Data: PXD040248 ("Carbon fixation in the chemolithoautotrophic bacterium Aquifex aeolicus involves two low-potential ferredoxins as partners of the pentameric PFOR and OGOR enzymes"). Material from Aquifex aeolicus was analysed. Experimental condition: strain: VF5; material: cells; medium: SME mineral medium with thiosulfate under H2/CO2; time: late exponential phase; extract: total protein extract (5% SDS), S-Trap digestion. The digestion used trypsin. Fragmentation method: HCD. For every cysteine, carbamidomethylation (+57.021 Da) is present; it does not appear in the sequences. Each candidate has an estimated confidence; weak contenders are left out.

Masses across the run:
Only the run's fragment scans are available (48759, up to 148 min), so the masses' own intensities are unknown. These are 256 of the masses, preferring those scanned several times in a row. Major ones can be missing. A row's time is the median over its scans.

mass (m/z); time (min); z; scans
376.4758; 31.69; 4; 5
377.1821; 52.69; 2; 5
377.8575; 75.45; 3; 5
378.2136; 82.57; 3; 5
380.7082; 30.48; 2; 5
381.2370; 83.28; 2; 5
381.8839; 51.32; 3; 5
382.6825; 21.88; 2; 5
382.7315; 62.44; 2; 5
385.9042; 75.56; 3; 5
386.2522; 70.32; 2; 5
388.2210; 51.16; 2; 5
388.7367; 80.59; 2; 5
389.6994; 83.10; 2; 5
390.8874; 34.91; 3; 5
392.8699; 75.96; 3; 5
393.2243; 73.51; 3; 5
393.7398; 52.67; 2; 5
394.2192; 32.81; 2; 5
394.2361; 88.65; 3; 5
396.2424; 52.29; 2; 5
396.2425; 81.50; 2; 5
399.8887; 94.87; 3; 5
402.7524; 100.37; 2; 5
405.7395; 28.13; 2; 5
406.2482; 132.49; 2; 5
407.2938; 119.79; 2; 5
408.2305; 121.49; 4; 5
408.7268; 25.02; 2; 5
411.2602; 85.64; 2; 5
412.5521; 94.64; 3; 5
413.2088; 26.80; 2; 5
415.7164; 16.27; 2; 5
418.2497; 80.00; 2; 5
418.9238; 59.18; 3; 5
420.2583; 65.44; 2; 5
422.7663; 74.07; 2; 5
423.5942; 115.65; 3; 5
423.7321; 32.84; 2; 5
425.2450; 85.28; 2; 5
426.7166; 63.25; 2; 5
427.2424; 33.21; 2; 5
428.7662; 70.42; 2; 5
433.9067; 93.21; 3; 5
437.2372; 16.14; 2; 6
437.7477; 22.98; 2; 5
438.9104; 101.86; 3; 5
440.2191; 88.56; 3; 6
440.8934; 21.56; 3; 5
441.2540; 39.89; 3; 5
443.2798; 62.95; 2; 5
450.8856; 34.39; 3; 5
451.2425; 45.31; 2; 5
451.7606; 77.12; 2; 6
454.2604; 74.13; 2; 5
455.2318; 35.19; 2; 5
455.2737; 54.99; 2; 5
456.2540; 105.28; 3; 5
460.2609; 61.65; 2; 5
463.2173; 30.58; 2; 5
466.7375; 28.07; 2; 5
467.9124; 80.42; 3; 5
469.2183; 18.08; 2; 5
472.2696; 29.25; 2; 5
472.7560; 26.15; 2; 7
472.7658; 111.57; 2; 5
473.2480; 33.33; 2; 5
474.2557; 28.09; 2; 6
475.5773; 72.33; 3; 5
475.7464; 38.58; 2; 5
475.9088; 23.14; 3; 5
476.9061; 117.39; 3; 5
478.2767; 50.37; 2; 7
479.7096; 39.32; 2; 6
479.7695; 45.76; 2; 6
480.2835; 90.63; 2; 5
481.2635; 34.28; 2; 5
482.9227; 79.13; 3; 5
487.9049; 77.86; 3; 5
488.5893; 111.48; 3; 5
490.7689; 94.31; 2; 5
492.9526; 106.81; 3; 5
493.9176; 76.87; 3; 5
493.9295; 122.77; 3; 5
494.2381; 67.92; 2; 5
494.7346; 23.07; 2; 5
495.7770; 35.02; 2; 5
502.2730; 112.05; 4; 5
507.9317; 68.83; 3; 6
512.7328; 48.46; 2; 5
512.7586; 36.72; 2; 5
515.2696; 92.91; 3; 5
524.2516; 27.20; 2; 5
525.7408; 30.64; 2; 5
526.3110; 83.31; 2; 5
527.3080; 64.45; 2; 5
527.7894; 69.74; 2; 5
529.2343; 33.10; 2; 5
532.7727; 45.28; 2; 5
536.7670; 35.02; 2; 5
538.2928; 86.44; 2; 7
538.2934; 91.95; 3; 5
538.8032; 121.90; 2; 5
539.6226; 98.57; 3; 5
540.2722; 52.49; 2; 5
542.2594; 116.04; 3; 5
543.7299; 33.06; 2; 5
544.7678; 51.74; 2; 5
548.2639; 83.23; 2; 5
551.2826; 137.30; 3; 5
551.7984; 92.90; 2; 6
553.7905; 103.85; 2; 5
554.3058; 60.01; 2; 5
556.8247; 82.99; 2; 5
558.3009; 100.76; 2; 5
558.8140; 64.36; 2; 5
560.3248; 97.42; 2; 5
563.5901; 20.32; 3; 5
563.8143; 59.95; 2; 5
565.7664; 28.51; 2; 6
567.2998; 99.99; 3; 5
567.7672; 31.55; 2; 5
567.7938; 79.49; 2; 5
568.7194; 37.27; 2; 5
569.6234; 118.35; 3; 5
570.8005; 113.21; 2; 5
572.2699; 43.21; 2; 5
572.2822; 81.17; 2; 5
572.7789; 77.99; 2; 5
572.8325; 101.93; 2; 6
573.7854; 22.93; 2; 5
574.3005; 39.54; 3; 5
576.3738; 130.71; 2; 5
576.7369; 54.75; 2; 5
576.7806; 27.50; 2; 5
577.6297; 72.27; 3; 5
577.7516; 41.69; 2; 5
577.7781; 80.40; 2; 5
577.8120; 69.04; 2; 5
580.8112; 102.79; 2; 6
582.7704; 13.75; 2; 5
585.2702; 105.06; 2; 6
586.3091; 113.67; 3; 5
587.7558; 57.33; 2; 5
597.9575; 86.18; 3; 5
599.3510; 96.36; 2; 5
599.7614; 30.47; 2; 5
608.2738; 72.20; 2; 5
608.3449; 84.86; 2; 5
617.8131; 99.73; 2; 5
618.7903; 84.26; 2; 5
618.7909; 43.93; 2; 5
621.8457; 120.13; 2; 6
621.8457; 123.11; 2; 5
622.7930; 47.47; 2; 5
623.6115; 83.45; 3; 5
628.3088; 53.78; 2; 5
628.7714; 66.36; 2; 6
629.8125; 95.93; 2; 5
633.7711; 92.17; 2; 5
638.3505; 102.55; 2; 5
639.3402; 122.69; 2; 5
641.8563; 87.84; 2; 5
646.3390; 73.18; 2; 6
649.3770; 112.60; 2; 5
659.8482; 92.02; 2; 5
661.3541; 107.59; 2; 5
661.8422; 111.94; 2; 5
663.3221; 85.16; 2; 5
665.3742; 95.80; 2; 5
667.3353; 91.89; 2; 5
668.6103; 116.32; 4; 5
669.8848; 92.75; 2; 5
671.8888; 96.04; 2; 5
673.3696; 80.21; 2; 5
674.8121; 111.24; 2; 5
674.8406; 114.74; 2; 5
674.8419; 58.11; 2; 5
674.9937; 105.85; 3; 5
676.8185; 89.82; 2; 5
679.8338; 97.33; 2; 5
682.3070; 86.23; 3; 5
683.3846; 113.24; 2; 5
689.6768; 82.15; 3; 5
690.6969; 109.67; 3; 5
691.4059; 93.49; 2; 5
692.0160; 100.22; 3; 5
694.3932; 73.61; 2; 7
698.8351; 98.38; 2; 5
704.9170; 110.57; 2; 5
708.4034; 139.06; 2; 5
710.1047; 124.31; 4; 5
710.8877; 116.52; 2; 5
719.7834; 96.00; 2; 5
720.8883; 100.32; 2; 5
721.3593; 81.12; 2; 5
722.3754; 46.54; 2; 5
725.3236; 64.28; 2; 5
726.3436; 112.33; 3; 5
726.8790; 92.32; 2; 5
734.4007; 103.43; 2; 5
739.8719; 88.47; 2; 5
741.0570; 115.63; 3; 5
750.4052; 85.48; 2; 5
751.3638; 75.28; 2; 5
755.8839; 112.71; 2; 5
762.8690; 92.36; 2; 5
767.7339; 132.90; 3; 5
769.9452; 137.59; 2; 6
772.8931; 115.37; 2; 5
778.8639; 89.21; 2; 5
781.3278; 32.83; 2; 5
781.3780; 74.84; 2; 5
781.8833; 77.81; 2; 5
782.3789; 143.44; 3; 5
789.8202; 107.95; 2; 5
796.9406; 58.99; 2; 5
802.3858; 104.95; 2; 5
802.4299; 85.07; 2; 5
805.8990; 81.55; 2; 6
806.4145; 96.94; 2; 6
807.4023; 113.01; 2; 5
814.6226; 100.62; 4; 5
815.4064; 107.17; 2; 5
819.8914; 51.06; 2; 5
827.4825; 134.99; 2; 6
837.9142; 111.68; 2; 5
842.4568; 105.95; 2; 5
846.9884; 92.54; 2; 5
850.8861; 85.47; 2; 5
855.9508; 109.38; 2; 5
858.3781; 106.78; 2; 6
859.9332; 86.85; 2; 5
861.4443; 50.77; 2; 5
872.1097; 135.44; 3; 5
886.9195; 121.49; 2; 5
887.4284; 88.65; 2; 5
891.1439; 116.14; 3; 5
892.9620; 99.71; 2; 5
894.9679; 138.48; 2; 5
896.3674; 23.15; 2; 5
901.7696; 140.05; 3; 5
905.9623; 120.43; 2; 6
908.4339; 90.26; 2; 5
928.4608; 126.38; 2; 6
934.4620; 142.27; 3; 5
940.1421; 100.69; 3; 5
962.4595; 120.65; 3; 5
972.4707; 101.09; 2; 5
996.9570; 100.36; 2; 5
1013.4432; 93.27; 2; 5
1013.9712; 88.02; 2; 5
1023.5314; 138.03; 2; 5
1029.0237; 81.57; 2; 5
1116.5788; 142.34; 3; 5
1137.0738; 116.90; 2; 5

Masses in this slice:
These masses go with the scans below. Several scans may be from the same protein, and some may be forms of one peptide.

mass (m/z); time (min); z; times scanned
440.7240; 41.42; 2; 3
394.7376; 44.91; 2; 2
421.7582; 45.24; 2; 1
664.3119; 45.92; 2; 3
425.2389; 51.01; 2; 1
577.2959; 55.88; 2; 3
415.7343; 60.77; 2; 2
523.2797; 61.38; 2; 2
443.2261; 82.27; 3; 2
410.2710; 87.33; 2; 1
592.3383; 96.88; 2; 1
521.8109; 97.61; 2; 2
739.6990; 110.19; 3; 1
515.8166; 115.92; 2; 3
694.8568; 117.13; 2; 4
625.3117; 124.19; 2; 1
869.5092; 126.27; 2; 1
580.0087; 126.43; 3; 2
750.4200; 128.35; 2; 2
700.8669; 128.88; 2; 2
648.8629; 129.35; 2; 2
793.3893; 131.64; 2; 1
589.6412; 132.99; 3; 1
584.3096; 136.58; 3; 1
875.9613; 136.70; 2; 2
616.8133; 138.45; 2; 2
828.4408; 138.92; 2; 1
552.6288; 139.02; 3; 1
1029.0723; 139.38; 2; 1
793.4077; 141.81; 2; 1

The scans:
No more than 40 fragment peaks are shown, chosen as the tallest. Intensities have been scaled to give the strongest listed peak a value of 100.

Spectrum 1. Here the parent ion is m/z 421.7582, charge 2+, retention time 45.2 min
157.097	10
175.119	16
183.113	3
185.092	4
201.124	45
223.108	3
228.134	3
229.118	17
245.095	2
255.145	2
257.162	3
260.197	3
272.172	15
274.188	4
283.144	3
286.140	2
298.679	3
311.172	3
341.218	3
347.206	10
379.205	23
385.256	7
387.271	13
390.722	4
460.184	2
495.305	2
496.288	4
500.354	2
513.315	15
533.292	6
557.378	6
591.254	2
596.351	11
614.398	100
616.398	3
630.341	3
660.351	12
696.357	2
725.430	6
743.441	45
Peak assignments:
  175.119 y1
  274.188 y2
  387.271 y3
  500.354 y4
  557.378 y5
  614.398 y6
  743.441 y7
  229.118 b2
  286.140 b3
  257.162 y2-NH3
  725.430 y7-H2O
  201.124 a2
  228.134 int(GGI)
  341.218 int(GGII)
Sequence: VEGGIIVR (high, 99%)
From: Phenylalanine--tRNA ligase beta subunit (pheT, O67620)
Probably mixed in: SPM[Oxidation]QIPR (2+), giving b2 185.092, y2 272.172, y3 385.256, b4 460.184, y4 513.315, y5 660.351

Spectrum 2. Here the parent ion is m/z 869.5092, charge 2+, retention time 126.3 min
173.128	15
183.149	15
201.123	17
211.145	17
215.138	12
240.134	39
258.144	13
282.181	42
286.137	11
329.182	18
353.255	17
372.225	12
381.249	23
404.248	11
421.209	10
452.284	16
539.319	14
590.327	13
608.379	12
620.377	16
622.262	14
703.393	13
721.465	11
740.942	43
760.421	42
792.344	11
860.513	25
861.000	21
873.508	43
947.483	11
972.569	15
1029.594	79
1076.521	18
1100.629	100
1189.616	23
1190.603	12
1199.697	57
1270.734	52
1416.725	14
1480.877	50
Peak assignments:
  404.248 y4
  703.393 y7
  760.421 y8
  873.508 y9
  972.569 y10
  1029.594 y11
  1100.629 y12
  1199.697 y13
  1270.734 y14
  1480.877 y16
  740.942 y16²⁺
  258.144 b2
  539.319 b5
  240.134 b2-H2O
  620.377 b6-H2O
  860.513 precursor-H2O²⁺
  861.000 precursor-NH3²⁺
  183.149 int(PL-CO)
  211.145 int(PL)
  282.181 int(PLA)
  381.249 int(PLAV)
  452.284 int(PLAVA)
Sequence: EKPLAVAGVIGGLESGIK (high, 99%)
From: Phenylalanine--tRNA ligase beta subunit (pheT, O67620)

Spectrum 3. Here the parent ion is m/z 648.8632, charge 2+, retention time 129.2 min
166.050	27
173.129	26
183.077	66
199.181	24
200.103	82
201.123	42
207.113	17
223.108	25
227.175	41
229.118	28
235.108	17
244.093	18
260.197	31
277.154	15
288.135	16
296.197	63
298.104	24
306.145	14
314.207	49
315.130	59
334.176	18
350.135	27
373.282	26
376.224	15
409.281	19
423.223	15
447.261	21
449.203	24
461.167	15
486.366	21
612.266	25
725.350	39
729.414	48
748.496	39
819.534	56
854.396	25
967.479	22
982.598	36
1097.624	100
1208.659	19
Peak assignments:
  260.197 y2
  373.282 y3
  486.366 y4
  748.496 y6
  819.534 y7
  982.598 y8
  1097.624 y9
  200.103 b2
  315.130 b3
  1208.659 y10-NH3
  183.077 b2-NH3
  298.104 b3-NH3
  461.167 b4-NH3
  199.181 int(LI-CO)
  207.113 int(YA-CO)
  227.175 int(LI)
  235.108 int(YA)
  244.093 int(QD)
  277.154 int(YL)
  334.176 int(YAV)
  350.135 int(DYA)
  376.224 int(VYL)
  447.261 int(AVYL)
  449.203 int(DYAV)
Sequence: AQDYAVYLILK (high, 99%)
From: Phenylalanine--tRNA ligase beta subunit (pheT, O67620)

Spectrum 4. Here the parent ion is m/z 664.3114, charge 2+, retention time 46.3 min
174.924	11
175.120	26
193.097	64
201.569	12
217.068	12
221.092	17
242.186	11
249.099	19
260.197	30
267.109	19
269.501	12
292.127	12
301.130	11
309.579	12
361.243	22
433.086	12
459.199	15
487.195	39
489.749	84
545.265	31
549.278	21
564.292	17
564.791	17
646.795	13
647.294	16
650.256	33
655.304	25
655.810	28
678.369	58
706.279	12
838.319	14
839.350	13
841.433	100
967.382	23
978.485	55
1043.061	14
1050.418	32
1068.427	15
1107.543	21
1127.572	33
Peak assignments:
  260.197 y2
  361.243 y3
  678.369 y6
  841.433 y7
  978.485 y8
  489.749 y8²⁺
  1107.543 y9
  221.092 b2
  487.195 b4
  650.256 b5
  967.382 b8
  1068.427 b9
  242.186 y2-H2O
  545.265 y9-H2O²⁺
  1050.418 b9-H2O
  193.097 a2
  459.199 a4
  655.304 precursor-H2O²⁺
  249.099 int(EH-H2O)
  267.109 int(EH)
  301.130 int(HY)
  655.810 precursor-H2O²⁺ 13C
Sequence: GYEHYTSETLK (high, 99%)
From: Phenylalanine--tRNA ligase beta subunit (pheT, O67620)

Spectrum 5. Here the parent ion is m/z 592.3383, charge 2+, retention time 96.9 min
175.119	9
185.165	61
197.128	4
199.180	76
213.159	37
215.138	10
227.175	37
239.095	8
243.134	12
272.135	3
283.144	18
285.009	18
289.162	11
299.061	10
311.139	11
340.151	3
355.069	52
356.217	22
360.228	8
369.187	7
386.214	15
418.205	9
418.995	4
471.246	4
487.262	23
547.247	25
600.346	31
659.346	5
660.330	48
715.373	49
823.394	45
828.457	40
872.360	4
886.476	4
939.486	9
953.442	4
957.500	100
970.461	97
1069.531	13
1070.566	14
Peak assignments:
  175.119 y1
  289.162 y2
  386.214 y3
  487.262 y4
  600.346 y5
  715.373 y6
  828.457 y7
  957.500 y8
  227.175 b2
  356.217 b3
  272.135 y2-NH3
  369.187 y3-NH3
  939.486 y8-H2O
  199.180 a2
  197.128 int(IT-H2O)
  215.138 int(IT)
  243.134 int(IE)
  471.246 int(IEID)
Sequence: IIEIDITPNR (high, 99%)
From: Phenylalanine--tRNA ligase beta subunit (pheT, O67620)
Probably mixed in: IVFYIEENR (2+), giving b2 213.159, b3 360.228, y3 418.205, y4 547.247, y5 660.330, y6 823.394, y7 970.461, y8 1069.531

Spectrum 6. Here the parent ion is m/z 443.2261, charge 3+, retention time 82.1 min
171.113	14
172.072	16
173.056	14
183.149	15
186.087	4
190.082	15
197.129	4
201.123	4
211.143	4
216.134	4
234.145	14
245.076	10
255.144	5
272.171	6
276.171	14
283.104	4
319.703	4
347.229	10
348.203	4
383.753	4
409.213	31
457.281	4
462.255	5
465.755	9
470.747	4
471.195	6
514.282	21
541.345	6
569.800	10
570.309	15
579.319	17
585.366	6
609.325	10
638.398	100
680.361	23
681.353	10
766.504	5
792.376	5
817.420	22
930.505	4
Peak assignments:
  234.145 y2
  347.229 y3
  462.255 y4
  609.325 y5
  680.361 y6
  817.420 y7
  409.213 y7²⁺
  930.505 y8
  465.755 y8²⁺
  514.282 y9²⁺
  173.056 b2
  216.134 y2-H2O
  569.800 y10-NH3²⁺
  283.104 b3-H2O
  348.203 int(PLH)
  471.195 int(HAFD)
Sequence: DGQPLHAFDLSK (high, 99%)
From: Phenylalanine--tRNA ligase beta subunit (pheT, O67620)

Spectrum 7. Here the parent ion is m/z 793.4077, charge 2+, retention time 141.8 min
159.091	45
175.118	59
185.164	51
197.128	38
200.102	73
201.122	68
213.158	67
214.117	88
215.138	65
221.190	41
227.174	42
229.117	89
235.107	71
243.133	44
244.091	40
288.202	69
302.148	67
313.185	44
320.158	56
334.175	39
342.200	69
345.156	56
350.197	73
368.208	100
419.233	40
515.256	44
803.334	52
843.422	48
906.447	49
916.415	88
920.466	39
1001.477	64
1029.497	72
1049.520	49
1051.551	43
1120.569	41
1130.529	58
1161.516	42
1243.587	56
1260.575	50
Peak assignments:
  175.118 y1
  419.233 y3
  843.422 y6
  1001.477 y8
  1130.529 y9
  1243.587 y10
  229.117 b2
  342.200 b3
  201.122 a2
Sequence: DILLESAYFNPFR picked at isotope +1 (high, 99%)
From: Phenylalanine--tRNA ligase beta subunit (pheT, O67620)

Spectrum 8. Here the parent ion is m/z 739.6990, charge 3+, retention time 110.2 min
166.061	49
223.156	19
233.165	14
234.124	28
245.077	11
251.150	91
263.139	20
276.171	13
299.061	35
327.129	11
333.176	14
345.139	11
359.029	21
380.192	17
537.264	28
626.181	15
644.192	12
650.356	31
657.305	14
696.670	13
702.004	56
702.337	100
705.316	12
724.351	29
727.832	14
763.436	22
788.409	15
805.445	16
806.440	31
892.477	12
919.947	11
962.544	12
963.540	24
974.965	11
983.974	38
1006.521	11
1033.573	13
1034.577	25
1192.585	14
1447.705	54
Peak assignments:
  333.176 y3
  537.264 y5
  650.356 y6
  763.436 y7
  892.477 y8
  1006.521 y9
  1192.585 y11
  1447.705 y14
  724.351 y14²⁺
  788.409 y15²⁺
  983.974 y18²⁺
  702.004 y19³⁺
  251.150 b2
  380.192 b3
  727.832 b13²⁺
  974.965 y18-H2O²⁺
  223.156 a2
  245.077 int(ED)
  276.171 int(FK)
  345.139 int(GTDA)
  702.337 y19³⁺ 13C
Sequence: IHEDFKPGTDANEILGFGEK (high, 99%)
From: Phenylalanine--tRNA ligase beta subunit (pheT, O67620)

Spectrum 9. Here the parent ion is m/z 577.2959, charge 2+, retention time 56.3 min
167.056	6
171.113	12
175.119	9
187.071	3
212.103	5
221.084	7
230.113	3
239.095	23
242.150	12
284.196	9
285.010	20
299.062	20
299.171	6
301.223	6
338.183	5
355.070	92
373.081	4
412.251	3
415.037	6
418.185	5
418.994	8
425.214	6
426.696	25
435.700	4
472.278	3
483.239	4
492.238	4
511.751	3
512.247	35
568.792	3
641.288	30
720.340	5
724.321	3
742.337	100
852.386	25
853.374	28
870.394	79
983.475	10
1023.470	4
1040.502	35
Peak assignments:
  175.119 y1
  338.183 y2
  425.214 y3
  512.247 y4
  641.288 y5
  742.337 y6
  870.394 y7
  435.700 y7²⁺
  983.475 y8
  492.238 y8²⁺
  1040.502 y9
  171.113 b2
  284.196 b3
  412.251 b4
  724.321 y6-H2O
  852.386 y7-H2O
  853.374 y7-NH3
  426.696 y7-H2O²⁺
  483.239 y8-H2O²⁺
  1023.470 y9-NH3
  511.751 y9-H2O²⁺
  212.103 int(QT-H2O)
  230.113 int(QT)
  242.150 int(IQ)
  299.171 int(GIQ)
Sequence: LGIQTESSYR (high, 99%)
From: Phenylalanine--tRNA ligase beta subunit (pheT, O67620)

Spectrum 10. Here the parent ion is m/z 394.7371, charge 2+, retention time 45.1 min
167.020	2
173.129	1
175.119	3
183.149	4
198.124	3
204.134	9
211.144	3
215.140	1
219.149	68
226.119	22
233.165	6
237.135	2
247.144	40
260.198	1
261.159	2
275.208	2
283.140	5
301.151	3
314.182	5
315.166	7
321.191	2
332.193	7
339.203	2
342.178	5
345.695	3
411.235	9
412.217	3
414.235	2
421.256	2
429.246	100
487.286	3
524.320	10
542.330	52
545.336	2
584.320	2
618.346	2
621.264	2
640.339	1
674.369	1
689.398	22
Peak assignments:
  204.134 y2
  332.193 y3
  429.246 y4
  542.330 y5
  689.398 y6
  247.144 b2
  314.182 y3-H2O
  315.166 y3-NH3
  411.235 y4-H2O
  412.217 y4-NH3
  219.149 a2
  183.149 int(LP-CO)
  198.124 int(PQ-CO)
  211.144 int(LP)
  226.119 int(PQ)
  233.165 int(FL-CO)
  261.159 int(FL)
  283.140 int(PQG)
  339.203 int(LPQ)
Sequence: VFLPQGK (high, 99%)
From: Phenylalanine--tRNA ligase beta subunit (pheT, O67620)

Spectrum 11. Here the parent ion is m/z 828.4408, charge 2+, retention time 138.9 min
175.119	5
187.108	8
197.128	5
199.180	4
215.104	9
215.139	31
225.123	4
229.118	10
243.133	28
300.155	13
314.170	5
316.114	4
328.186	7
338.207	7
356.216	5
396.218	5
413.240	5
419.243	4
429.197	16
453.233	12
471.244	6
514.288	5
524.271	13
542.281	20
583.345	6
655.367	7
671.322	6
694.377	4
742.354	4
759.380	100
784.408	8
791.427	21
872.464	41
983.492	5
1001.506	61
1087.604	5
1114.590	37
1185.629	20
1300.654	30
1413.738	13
Peak assignments:
  175.119 y1
  419.243 y3
  759.380 y6
  872.464 y7
  1001.506 y8
  1114.590 y9
  1185.629 y10
  1300.654 y11
  1413.738 y12
  243.133 b2
  356.216 b3
  471.244 b4
  542.281 b5
  655.367 b6
  784.408 b7
  742.354 y6-NH3
  983.492 y8-H2O
  225.123 b2-H2O
  338.207 b3-H2O
  453.233 b4-H2O
  524.271 b5-H2O
  215.139 a2
  514.288 a5
  229.118 int(LD)
  300.155 int(LDA)
  314.170 int(ALE)
  413.240 int(ILDA)
  429.197 int(DALE)
Sequence: EILDALEIPNEIMR (high, 99%)
From: Phenylalanine--tRNA ligase beta subunit (pheT, O67620)

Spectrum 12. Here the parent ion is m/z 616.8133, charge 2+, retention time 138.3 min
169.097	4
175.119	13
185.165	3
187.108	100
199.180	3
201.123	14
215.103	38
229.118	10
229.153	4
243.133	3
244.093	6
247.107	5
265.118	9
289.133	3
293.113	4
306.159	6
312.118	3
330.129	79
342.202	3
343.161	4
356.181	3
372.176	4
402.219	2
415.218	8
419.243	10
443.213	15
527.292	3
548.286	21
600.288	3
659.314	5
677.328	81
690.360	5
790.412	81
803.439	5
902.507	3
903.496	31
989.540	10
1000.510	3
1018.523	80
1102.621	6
Peak assignments:
  175.119 y1
  306.159 y2
  419.243 y3
  548.286 y4
  677.328 y5
  790.412 y6
  903.496 y7
  1018.523 y8
  215.103 b2
  330.129 b3
  443.213 b4
  289.133 y2-NH3
  402.219 y3-NH3
  659.314 y5-H2O
  1000.510 y8-H2O
  312.118 b3-H2O
  187.108 a2
  415.218 a4
  201.123 int(DL-CO)
  229.118 int(DL)
  243.133 int(IE)
  342.202 int(DLI)
  372.176 int(IEE)
Sequence: DVDLIEEIMR (high, 99%)
From: Phenylalanine--tRNA ligase beta subunit (pheT, O67620)
Probably mixed in: EYINEVISVIYHTAAK (3+), giving b2 293.113, y5 527.292, y6 690.360, y7 803.439, y8 902.507, y9 989.540, y10 1102.621

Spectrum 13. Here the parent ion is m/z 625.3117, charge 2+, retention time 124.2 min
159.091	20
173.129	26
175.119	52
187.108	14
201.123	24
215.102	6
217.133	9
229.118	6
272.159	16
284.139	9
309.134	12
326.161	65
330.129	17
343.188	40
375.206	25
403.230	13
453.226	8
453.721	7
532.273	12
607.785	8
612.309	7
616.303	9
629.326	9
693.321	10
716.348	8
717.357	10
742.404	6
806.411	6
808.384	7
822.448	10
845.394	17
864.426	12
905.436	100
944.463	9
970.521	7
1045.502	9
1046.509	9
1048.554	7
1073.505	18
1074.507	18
Peak assignments:
  175.119 y1
  693.321 y5
  806.411 y6
  215.102 b2
  330.129 b3
  1074.507 b9
  629.326 y5-CH4SO
  742.404 y6-CH4SO
  970.521 y8-CH4SO
  187.108 a2
  1046.509 a9
  616.303 precursor-NH3²⁺
Sequence: DVDLIEEIM[Oxidation]R picked at isotope +1 (high, 99%)
From: Phenylalanine--tRNA ligase beta subunit (pheT, O67620)

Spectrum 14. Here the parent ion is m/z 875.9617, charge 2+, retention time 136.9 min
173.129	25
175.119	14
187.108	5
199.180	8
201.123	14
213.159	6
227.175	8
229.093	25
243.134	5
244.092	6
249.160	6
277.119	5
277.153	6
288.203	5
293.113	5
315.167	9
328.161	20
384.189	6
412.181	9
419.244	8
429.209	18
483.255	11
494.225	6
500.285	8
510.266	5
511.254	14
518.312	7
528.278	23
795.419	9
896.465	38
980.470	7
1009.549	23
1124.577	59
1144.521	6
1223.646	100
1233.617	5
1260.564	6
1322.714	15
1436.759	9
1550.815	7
Peak assignments:
  175.119 y1
  288.203 y2
  419.244 y3
  518.312 y4
  795.419 y6
  896.465 y7
  1009.549 y8
  1124.577 y9
  1223.646 y10
  1322.714 y11
  1436.759 y12
  201.123 b2
  315.167 b3
  429.209 b4
  528.278 b5
  1233.617 b11
  412.181 b4-NH3
  510.266 b5-H2O
  511.254 b5-NH3
  173.129 a2
  500.285 a5
  229.093 int(NN)
  328.161 int(NNV)
Sequence: SINNVVDITNYVMLR (high, 99%)
From: Phenylalanine--tRNA ligase beta subunit (pheT, O67620)

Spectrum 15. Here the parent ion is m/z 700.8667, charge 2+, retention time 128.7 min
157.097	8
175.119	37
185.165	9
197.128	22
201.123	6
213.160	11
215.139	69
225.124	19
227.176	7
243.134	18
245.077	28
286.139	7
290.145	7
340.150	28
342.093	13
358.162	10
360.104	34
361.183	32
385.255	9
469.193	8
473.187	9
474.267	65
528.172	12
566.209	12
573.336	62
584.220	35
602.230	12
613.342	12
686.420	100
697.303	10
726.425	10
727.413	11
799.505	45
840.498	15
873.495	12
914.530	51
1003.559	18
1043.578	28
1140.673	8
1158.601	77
Peak assignments:
  175.119 y1
  290.145 y2
  361.183 y3
  474.267 y4
  573.336 y5
  686.420 y6
  799.505 y7
  914.530 y8
  1043.578 y9
  1158.601 y10
  243.134 b2
  358.162 b3
  602.230 b5
  225.124 b2-H2O
  340.150 b3-H2O
  469.193 b4-H2O
  584.220 b5-H2O
  697.303 b6-H2O
  215.139 a2
  185.165 int(LV-CO)
  213.160 int(LV)
  227.176 int(IL)
  245.077 int(DE)
  342.093 int(DED-H2O)
  360.104 int(DED)
  473.187 int(LDED)
Sequence: ELDEDILVIADR (high, 99%)
From: Phenylalanine--tRNA ligase beta subunit (pheT, O67620)
Probably mixed in: GVELYLENVPLR (2+), giving b2 157.097, b3 286.139, y3 385.255, y6 727.413, y7 840.498, y8 1003.559

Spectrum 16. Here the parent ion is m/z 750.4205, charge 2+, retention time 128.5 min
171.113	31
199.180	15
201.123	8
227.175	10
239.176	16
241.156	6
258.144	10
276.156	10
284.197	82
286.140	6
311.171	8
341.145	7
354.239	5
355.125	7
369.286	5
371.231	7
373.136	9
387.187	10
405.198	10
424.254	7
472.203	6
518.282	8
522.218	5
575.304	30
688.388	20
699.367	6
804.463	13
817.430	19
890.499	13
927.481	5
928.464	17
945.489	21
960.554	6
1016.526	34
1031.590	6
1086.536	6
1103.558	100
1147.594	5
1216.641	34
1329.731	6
Peak assignments:
  276.156 y2
  405.198 y3
  518.282 y4
  575.304 y5
  688.388 y6
  817.430 y7
  945.489 y8
  1016.526 y9
  1103.558 y10
  1216.641 y11
  1329.731 y12
  171.113 b2
  284.197 b3
  258.144 y2-H2O
  387.187 y3-H2O
  927.481 y8-H2O
  928.464 y8-NH3
  1086.536 y10-NH3
  199.180 int(LL-CO)
  201.123 int(LS)
  227.175 int(LL)
Sequence: GLLLSAQELGLEEK (high, 99%)
From: Phenylalanine--tRNA ligase beta subunit (pheT, O67620)

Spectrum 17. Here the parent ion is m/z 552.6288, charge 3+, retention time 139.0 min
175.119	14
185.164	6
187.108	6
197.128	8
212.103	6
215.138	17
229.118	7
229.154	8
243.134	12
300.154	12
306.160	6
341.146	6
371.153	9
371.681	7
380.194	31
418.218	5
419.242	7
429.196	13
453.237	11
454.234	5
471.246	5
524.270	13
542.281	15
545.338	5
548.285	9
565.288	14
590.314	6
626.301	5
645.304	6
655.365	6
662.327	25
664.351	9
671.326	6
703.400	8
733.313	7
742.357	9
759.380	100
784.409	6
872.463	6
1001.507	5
Same neutral mass as scan 11, at another charge and at about the same time. Recurring here: scan 11's b5, b6, b7, y1, y3, y6, y7 and y8.
Peak assignments:
  175.119 y1
  306.160 y2
  419.242 y3
  548.285 y4
  662.327 y5
  759.380 y6
  380.194 y6²⁺
  872.463 y7
  1001.507 y8
  243.134 b2
  471.246 b4
  542.281 b5
  655.365 b6
  784.409 b7
  645.304 y5-NH3
  742.357 y6-NH3
  371.681 y6-NH3²⁺
  453.237 b4-H2O
  524.270 b5-H2O
  215.138 a2
  212.103 int(PN)
  229.118 int(LD)
  300.154 int(LDA)
  341.146 int(PNE)
  429.196 int(DALE)
Sequence: EILDALEIPNEIMR (high, 99%)
From: Phenylalanine--tRNA ligase beta subunit (pheT, O67620)

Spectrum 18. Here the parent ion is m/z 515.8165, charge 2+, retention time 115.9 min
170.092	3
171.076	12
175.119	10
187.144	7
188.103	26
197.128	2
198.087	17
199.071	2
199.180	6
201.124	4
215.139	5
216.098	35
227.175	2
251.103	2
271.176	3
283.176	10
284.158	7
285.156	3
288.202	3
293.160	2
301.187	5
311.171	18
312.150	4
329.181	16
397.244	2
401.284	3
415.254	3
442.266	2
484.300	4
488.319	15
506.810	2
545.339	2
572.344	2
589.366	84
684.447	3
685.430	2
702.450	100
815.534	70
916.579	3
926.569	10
Peak assignments:
  175.119 y1
  288.202 y2
  401.284 y3
  488.319 y4
  589.366 y5
  702.450 y6
  815.534 y7
  916.579 y8
  216.098 b2
  329.181 b3
  442.266 b4
  271.176 y2-NH3
  572.344 y5-NH3
  685.430 y6-NH3
  198.087 b2-H2O
  199.071 b2-NH3
  311.171 b3-H2O
  188.103 a2
  301.187 a3
  506.810 precursor-H2O²⁺
  187.144 int(TL-CO)
  197.128 int(TL-H2O)
  199.180 int(LI-CO)
  201.124 int(SL)
  215.139 int(TL)
  227.175 int(LI)
  415.254 int(LITS)
Sequence: NTLITSLLR (high, 99%)
From: Phenylalanine--tRNA ligase beta subunit (pheT, O67620)

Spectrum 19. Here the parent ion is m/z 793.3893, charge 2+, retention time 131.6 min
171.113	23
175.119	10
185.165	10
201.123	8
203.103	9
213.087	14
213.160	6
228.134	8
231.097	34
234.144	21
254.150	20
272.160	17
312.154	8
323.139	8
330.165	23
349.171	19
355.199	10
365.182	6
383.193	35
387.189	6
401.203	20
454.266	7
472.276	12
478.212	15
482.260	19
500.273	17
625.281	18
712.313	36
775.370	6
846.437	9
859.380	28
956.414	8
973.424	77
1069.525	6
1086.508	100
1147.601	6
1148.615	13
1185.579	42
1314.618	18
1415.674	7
Peak assignments:
  234.144 y2
  349.171 y3
  478.212 y4
  625.281 y5
  712.313 y6
  859.380 y7
  973.424 y8
  1086.508 y9
  1185.579 y10
  1314.618 y11
  1415.674 y12
  171.113 b2
  272.160 b3
  401.203 b4
  500.273 b5
  254.150 b3-H2O
  383.193 b4-H2O
  482.260 b5-H2O
  472.276 a5
  185.165 int(VI-CO)
  203.103 int(TE-CO)
  213.087 int(TE-H2O)
  213.160 int(VI)
  228.134 int(IN)
  231.097 int(TE)
  312.154 int(TEV-H2O)
  330.165 int(TEV)
Sequence: GLTEVINFSFEDSK (high, 99%)
From: Phenylalanine--tRNA ligase beta subunit (pheT, O67620)

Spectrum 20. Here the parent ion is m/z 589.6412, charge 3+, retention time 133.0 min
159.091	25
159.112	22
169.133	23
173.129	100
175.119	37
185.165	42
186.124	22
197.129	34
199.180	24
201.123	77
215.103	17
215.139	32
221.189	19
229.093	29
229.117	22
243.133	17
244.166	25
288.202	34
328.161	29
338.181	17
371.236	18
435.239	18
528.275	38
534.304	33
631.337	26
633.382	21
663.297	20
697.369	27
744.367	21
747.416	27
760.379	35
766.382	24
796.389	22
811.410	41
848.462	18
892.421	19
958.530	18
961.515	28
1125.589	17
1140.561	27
Against scan 14, the neutral mass is about 15.99 Da heavier. The peaks in common include scan 14's b2, b5, y1 and y2. Shifted by that mass: that scan's y3 to 435.239, y4 to 534.304, y6 to 811.410, y9 to 1140.561.
Peak assignments:
  175.119 y1
  288.202 y2
  435.239 y3
  534.304 y4
  697.369 y5
  811.410 y6
  1140.561 y9
  201.123 b2
  528.275 b5
  371.236 y3-CH4SO
  747.416 y6-CH4SO
  848.462 y7-CH4SO
  173.129 a2
  328.161 int(NNV)
Sequence: SINNVVDITNYVM[Oxidation]LR (high, 99%)
From: Phenylalanine--tRNA ligase beta subunit (pheT, O67620)

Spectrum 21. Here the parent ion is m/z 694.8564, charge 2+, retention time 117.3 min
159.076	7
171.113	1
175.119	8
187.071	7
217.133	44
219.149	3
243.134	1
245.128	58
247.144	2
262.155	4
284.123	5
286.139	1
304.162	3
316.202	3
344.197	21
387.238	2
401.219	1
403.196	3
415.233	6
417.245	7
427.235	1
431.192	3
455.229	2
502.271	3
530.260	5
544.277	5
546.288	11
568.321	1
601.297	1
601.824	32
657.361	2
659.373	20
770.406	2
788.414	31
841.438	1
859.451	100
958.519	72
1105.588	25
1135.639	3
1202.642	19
Peak assignments:
  175.119 y1
  304.162 y2
  417.245 y3
  546.288 y4
  659.373 y5
  788.414 y6
  859.451 y7
  958.519 y8
  1105.588 y9
  1202.642 y10
  601.824 y10²⁺
  187.071 b2
  284.123 b3
  431.192 b4
  530.260 b5
  601.297 b6
  770.406 y6-H2O
  841.438 y7-H2O
  159.076 a2
  403.196 a4
  171.113 int(VA)
  217.133 int(PF-CO)
  219.149 int(FV-CO)
  243.134 int(EI)
  245.128 int(PF)
  247.144 int(FV)
  344.197 int(PFV)
  415.233 int(PFVA)
  544.277 int(PFVAE)
  657.361 int(PFVAEI)
Sequence: GEPFVAEIEIER (high, 99%)
From: Phenylalanine--tRNA ligase beta subunit (pheT, O67620)

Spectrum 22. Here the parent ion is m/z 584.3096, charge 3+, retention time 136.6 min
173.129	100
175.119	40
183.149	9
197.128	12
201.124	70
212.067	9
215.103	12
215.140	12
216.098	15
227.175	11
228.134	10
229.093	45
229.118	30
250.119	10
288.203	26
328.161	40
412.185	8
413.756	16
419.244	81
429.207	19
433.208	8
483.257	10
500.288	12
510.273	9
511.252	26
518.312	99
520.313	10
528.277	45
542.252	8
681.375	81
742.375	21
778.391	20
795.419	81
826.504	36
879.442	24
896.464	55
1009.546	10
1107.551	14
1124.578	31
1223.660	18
Same neutral mass as scan 14, in a different charge state and at about the same time. Recurring here: that scan's y1, y2, y3, y4, y6, y7, y8 and y9.
Peak assignments:
  175.119 y1
  288.203 y2
  419.244 y3
  518.312 y4
  681.375 y5
  795.419 y6
  896.464 y7
  1009.546 y8
  1124.578 y9
  201.124 b2
  429.207 b4
  528.277 b5
  742.375 b7
  778.391 y6-NH3
  879.442 y7-NH3
  1107.551 y9-NH3
  412.185 b4-NH3
  511.252 b5-NH3
  173.129 a2
  197.128 int(IT-H2O)
  215.103 int(VD)
  215.140 int(IT)
  216.098 int(TN)
  228.134 int(IN)
  229.093 int(NN)
  229.118 int(DI)
  328.161 int(NNV)
Sequence: SINNVVDITNYVMLR (high, 99%)
From: Phenylalanine--tRNA ligase beta subunit (pheT, O67620)

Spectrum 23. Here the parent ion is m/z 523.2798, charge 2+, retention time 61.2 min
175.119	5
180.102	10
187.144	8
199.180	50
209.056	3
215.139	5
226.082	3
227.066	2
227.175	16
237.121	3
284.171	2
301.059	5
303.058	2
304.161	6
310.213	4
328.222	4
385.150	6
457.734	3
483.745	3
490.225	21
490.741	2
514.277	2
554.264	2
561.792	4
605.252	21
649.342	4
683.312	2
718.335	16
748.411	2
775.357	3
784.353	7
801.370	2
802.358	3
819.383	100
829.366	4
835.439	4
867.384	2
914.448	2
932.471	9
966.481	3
Peak assignments:
  175.119 y1
  304.161 y2
  490.225 y4
  605.252 y5
  718.335 y6
  819.383 y7
  932.471 y8
  227.175 b2
  328.222 b3
  801.370 y7-H2O
  802.358 y7-NH3
  457.734 y8-H2O²⁺
  310.213 b3-H2O
  199.180 a2
  514.277 precursor-H2O²⁺
  187.144 int(IT-CO)
  215.139 int(IT)
Sequence: IITLDGEER (high, 99%)
From: Phenylalanine--tRNA ligase beta subunit (pheT, O67620)
Probably mixed in: ENGFGVMSVHEVHK (3+), giving y2 284.171, y5 649.342, y6 748.411, y7 835.439, y8 966.481

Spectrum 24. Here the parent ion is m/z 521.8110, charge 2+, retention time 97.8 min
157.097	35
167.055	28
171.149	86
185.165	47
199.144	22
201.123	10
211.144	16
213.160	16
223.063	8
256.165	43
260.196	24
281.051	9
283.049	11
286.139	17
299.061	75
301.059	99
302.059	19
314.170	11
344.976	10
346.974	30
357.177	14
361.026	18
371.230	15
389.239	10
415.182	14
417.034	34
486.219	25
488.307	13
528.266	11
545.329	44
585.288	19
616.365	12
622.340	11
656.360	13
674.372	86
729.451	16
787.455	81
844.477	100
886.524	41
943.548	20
Peak assignments:
  260.196 y2
  389.239 y3
  488.307 y4
  545.329 y5
  674.372 y6
  787.455 y7
  886.524 y8
  157.097 b2
  256.165 b3
  371.230 y3-H2O
  656.360 y6-H2O
  286.139 int(EGV)
  415.182 int(EGVE)
Sequence: GVVIEGVEIK (high, 99%)
From: Phenylalanine--tRNA ligase beta subunit (pheT, O67620)

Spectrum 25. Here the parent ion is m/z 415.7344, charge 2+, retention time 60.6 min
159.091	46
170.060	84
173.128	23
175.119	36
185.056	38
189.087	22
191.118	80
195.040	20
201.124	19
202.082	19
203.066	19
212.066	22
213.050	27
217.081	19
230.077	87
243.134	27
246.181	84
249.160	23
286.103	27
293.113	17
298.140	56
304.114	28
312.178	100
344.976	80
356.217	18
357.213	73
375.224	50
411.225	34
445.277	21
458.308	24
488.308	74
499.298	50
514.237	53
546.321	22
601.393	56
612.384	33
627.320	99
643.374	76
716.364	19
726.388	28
Peak assignments:
  246.181 y2
  375.224 y3
  488.308 y4
  601.393 y5
  230.077 b2
  357.213 y3-H2O
  212.066 b2-H2O
  213.050 b2-NH3
  202.082 a2
  356.217 int(LLE)
Sequence: DNLLEVK (high, 98%)
From: Phenylalanine--tRNA ligase beta subunit (pheT, O67620)

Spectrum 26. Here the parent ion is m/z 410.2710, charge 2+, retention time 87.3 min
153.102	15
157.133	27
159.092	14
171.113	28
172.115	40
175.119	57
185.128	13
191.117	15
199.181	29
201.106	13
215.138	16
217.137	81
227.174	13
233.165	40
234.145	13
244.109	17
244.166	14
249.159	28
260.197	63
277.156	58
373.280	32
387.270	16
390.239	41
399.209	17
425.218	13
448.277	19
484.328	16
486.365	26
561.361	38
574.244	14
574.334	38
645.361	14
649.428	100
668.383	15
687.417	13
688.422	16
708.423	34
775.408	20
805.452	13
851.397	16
Compared with scan 3, the neutral mass is about 477.18 Da lighter. The peaks in common include that scan's y2, y3 and y4.
Peak assignments:
  260.197 y2
  373.280 y3
  486.365 y4
  649.428 y5
  171.113 b2
  153.102 b2-H2O
  390.239 int(YLI)
Sequence: AVYLILK (fairly high, 95%)
From: Phenylalanine--tRNA ligase beta subunit (pheT, O67620)

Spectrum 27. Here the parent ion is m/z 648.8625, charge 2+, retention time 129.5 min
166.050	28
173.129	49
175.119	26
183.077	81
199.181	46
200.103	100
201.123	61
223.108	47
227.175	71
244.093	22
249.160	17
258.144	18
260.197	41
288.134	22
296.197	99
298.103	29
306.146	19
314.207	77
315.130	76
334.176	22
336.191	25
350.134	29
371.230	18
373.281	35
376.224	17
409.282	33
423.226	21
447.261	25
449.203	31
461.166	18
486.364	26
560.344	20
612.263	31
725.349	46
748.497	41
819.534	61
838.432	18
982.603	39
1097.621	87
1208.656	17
Same precursor as scan 3 and at about the same time. The peaks in common include that scan's b3, y2, y3, y4, y6, y7, y8 and y9.
Peak assignments:
  260.197 y2
  373.281 y3
  486.364 y4
  748.497 y6
  819.534 y7
  982.603 y8
  1097.621 y9
  200.103 b2
  315.130 b3
  1208.656 y10-NH3
  183.077 b2-NH3
  298.103 b3-NH3
  461.166 b4-NH3
  199.181 int(LI-CO)
  227.175 int(LI)
  244.093 int(QD)
  334.176 int(YAV)
  350.134 int(DYA)
  376.224 int(VYL)
  447.261 int(AVYL)
  449.203 int(DYAV)
Sequence: AQDYAVYLILK (high, 99%)
From: Phenylalanine--tRNA ligase beta subunit (pheT, O67620)

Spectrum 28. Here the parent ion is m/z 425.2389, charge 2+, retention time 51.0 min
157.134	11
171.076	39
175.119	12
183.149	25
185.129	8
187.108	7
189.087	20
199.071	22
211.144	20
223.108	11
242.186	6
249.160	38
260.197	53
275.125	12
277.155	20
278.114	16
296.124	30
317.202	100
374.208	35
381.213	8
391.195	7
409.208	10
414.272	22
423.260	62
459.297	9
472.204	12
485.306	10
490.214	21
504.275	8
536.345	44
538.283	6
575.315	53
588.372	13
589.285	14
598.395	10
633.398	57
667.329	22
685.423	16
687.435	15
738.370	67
Peak assignments:
  260.197 y2
  423.260 y3
  536.345 y4
  633.398 y5
  317.202 y5²⁺
  242.186 y2-H2O
  199.071 b2-H2O
  296.124 b3-H2O
  409.208 b4-H2O
  189.087 a2
  183.149 int(PL-CO)
  211.144 int(PL)
  249.160 int(LY-CO)
  277.155 int(LY)
  374.208 int(PLY)
Sequence: ESPLYIK (high, 99%)
From: Phenylalanine--tRNA ligase beta subunit (pheT, O67620)
Probably mixed in: HHGSAVVNTIIK (3+), giving b2 275.125, b5 490.214, y5 588.372, b6 589.285, y6 687.435

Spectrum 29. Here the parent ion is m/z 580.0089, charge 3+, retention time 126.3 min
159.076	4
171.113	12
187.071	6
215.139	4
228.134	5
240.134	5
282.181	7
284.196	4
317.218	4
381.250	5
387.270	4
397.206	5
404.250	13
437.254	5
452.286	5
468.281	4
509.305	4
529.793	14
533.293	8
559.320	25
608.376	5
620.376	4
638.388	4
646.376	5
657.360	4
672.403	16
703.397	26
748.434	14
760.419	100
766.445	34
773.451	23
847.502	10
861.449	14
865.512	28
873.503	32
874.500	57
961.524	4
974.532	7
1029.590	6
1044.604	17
Same neutral mass as scan 2, at another charge and at about the same time. Shared peaks include that scan's y4, y7, y8, y9 and y11.
Peak assignments:
  317.218 y3
  404.250 y4
  533.293 y5
  646.376 y6
  703.397 y7
  760.419 y8
  873.503 y9
  437.254 y9²⁺
  1029.590 y11
  468.281 b4
  638.388 b6
  766.445 b8
  865.512 b9
  240.134 b2-H2O
  620.376 b6-H2O
  748.434 b8-H2O
  847.502 b9-H2O
  509.305 b11-H2O²⁺
  228.134 int(VAG)
  282.181 int(PLA)
  381.250 int(PLAV)
  452.286 int(PLAVA)
Sequence: EKPLAVAGVIGGLESGIK (high, 99%)
From: Phenylalanine--tRNA ligase beta subunit (pheT, O67620)
Probably mixed in: IGITTIGDLVR (2+), giving b2 171.113, b3 284.196, y3 387.270, y5 559.320, y6 672.403, y7 773.451, y8 874.500, y10 1044.604

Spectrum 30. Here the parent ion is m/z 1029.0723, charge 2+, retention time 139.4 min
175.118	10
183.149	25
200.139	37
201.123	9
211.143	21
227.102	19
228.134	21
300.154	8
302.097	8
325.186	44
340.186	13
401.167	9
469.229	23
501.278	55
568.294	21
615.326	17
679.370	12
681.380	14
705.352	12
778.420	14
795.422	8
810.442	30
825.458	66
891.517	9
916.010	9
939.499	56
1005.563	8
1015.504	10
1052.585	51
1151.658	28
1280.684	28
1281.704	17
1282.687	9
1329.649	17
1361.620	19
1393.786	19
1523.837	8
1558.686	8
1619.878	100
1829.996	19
Peak assignments:
  175.118 y1
  501.278 y4
  615.326 y5
  825.458 y7
  939.499 y8
  1052.585 y9
  1151.658 y10
  1280.684 y11
  1393.786 y12
  1619.878 y14
  810.442 y14²⁺
  1829.996 y16
  228.134 b2
  325.186 b3
  1005.563 b9
  200.139 a2
  183.149 int(LP-CO)
  211.143 int(LP)
  227.102 int(PE)
  340.186 int(LPE)
  469.229 int(PELE)
  568.294 int(PELEV)
  679.370 int(PLPELE)
  681.380 int(PELEVI)
Sequence: NLPLPELEVINPLNPTQR (high, 99%)
From: Phenylalanine--tRNA ligase beta subunit (pheT, O67620)

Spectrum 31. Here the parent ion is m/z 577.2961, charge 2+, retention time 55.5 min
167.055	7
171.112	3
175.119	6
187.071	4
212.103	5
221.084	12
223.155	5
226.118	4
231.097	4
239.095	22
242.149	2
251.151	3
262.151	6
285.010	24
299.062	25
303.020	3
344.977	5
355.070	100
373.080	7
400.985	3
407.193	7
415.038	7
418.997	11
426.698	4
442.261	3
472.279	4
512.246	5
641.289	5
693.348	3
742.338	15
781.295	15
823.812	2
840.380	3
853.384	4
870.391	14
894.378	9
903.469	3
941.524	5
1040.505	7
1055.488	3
The same precursor as scan 9. The peaks in common include that scan's b2, y1, y4, y5, y6, y7 and y9.
Peak assignments:
  175.119 y1
  512.246 y4
  641.289 y5
  742.338 y6
  870.391 y7
  1040.505 y9
  171.112 b2
  426.698 y7-H2O²⁺
Sequence: LGIQTESSYR (high, 99%)
From: Phenylalanine--tRNA ligase beta subunit (pheT, O67620)

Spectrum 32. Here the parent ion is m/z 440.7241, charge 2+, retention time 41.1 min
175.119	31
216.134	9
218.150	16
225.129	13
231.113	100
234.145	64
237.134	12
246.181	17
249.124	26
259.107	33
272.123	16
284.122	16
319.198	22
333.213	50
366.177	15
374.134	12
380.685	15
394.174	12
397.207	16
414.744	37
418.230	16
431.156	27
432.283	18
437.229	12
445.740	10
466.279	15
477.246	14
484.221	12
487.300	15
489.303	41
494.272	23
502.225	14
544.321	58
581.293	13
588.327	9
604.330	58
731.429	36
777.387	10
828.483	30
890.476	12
Peak assignments:
  234.145 y2
  333.213 y3
  432.283 y4
  489.303 y5
  604.330 y6
  216.134 y2-H2O
  259.107 b2-H2O
  374.134 b3-H2O
  431.156 b4-H2O
  249.124 a2
  272.123 int(DGV)
Sequence: EFDGVVSK (high, 99%)
From: Phenylalanine--tRNA ligase beta subunit (pheT, O67620)
Probably mixed in: KEVHPGELITAK (3+), giving y2 218.150, y3 319.198, b4 494.272, y7 731.429, b7 777.387, y8 828.483, b8 890.476

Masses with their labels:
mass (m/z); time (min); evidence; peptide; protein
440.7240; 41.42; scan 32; EFDGVVSK; pheT
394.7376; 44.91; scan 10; VFLPQGK; pheT
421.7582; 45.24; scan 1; VEGGIIVR; pheT
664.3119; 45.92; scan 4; GYEHYTSETLK; pheT
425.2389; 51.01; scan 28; ESPLYIK; pheT
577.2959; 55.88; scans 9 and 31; LGIQTESSYR; pheT
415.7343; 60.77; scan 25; DNLLEVK; pheT
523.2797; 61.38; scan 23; IITLDGEER; pheT
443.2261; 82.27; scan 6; DGQPLHAFDLSK; pheT
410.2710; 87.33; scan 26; AVYLILK; pheT
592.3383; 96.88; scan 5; IIEIDITPNR; pheT
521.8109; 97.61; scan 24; GVVIEGVEIK; pheT
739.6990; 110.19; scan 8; IHEDFKPGTDANEILGFGEK; pheT
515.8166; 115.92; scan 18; NTLITSLLR; pheT
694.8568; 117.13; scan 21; GEPFVAEIEIER; pheT
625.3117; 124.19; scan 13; DVDLIEEIM[Oxidation]R picked at isotope +1; pheT
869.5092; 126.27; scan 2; EKPLAVAGVIGGLESGIK; pheT
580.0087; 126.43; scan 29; EKPLAVAGVIGGLESGIK; pheT
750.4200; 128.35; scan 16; GLLLSAQELGLEEK; pheT
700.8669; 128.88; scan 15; ELDEDILVIADR; pheT
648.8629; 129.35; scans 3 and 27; AQDYAVYLILK; pheT
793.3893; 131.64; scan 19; GLTEVINFSFEDSK; pheT
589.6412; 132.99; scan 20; SINNVVDITNYVM[Oxidation]LR; pheT
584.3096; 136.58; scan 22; SINNVVDITNYVMLR; pheT
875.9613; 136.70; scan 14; SINNVVDITNYVMLR; pheT
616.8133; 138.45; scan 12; DVDLIEEIMR; pheT
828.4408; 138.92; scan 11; EILDALEIPNEIMR; pheT
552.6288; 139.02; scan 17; EILDALEIPNEIMR; pheT
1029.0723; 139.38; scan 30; NLPLPELEVINPLNPTQR; pheT
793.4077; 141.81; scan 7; DILLESAYFNPFR picked at isotope +1; pheT

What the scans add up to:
- Scans 1, 2, 3, 4, 5, 6, 7, 8, 9, 10, 11, 12, 13, 14, 15, 16, 17, 18, 19, 20, 21, 22, 23, 24, 25, 26, 27, 28, 29, 30, 31 and 32: 25 peptides of Phenylalanine--tRNA ligase beta subunit (pheT, O67620). These scans cover residues 108-129, 136-165, 214-230, 240-274, 282-320, 325-337, 345-354, 367-377, 399-405, 421-434, 452-461, 464-474, 484-490, 497-510, 516-533, 537-545 and 656-667 of its 775 residues.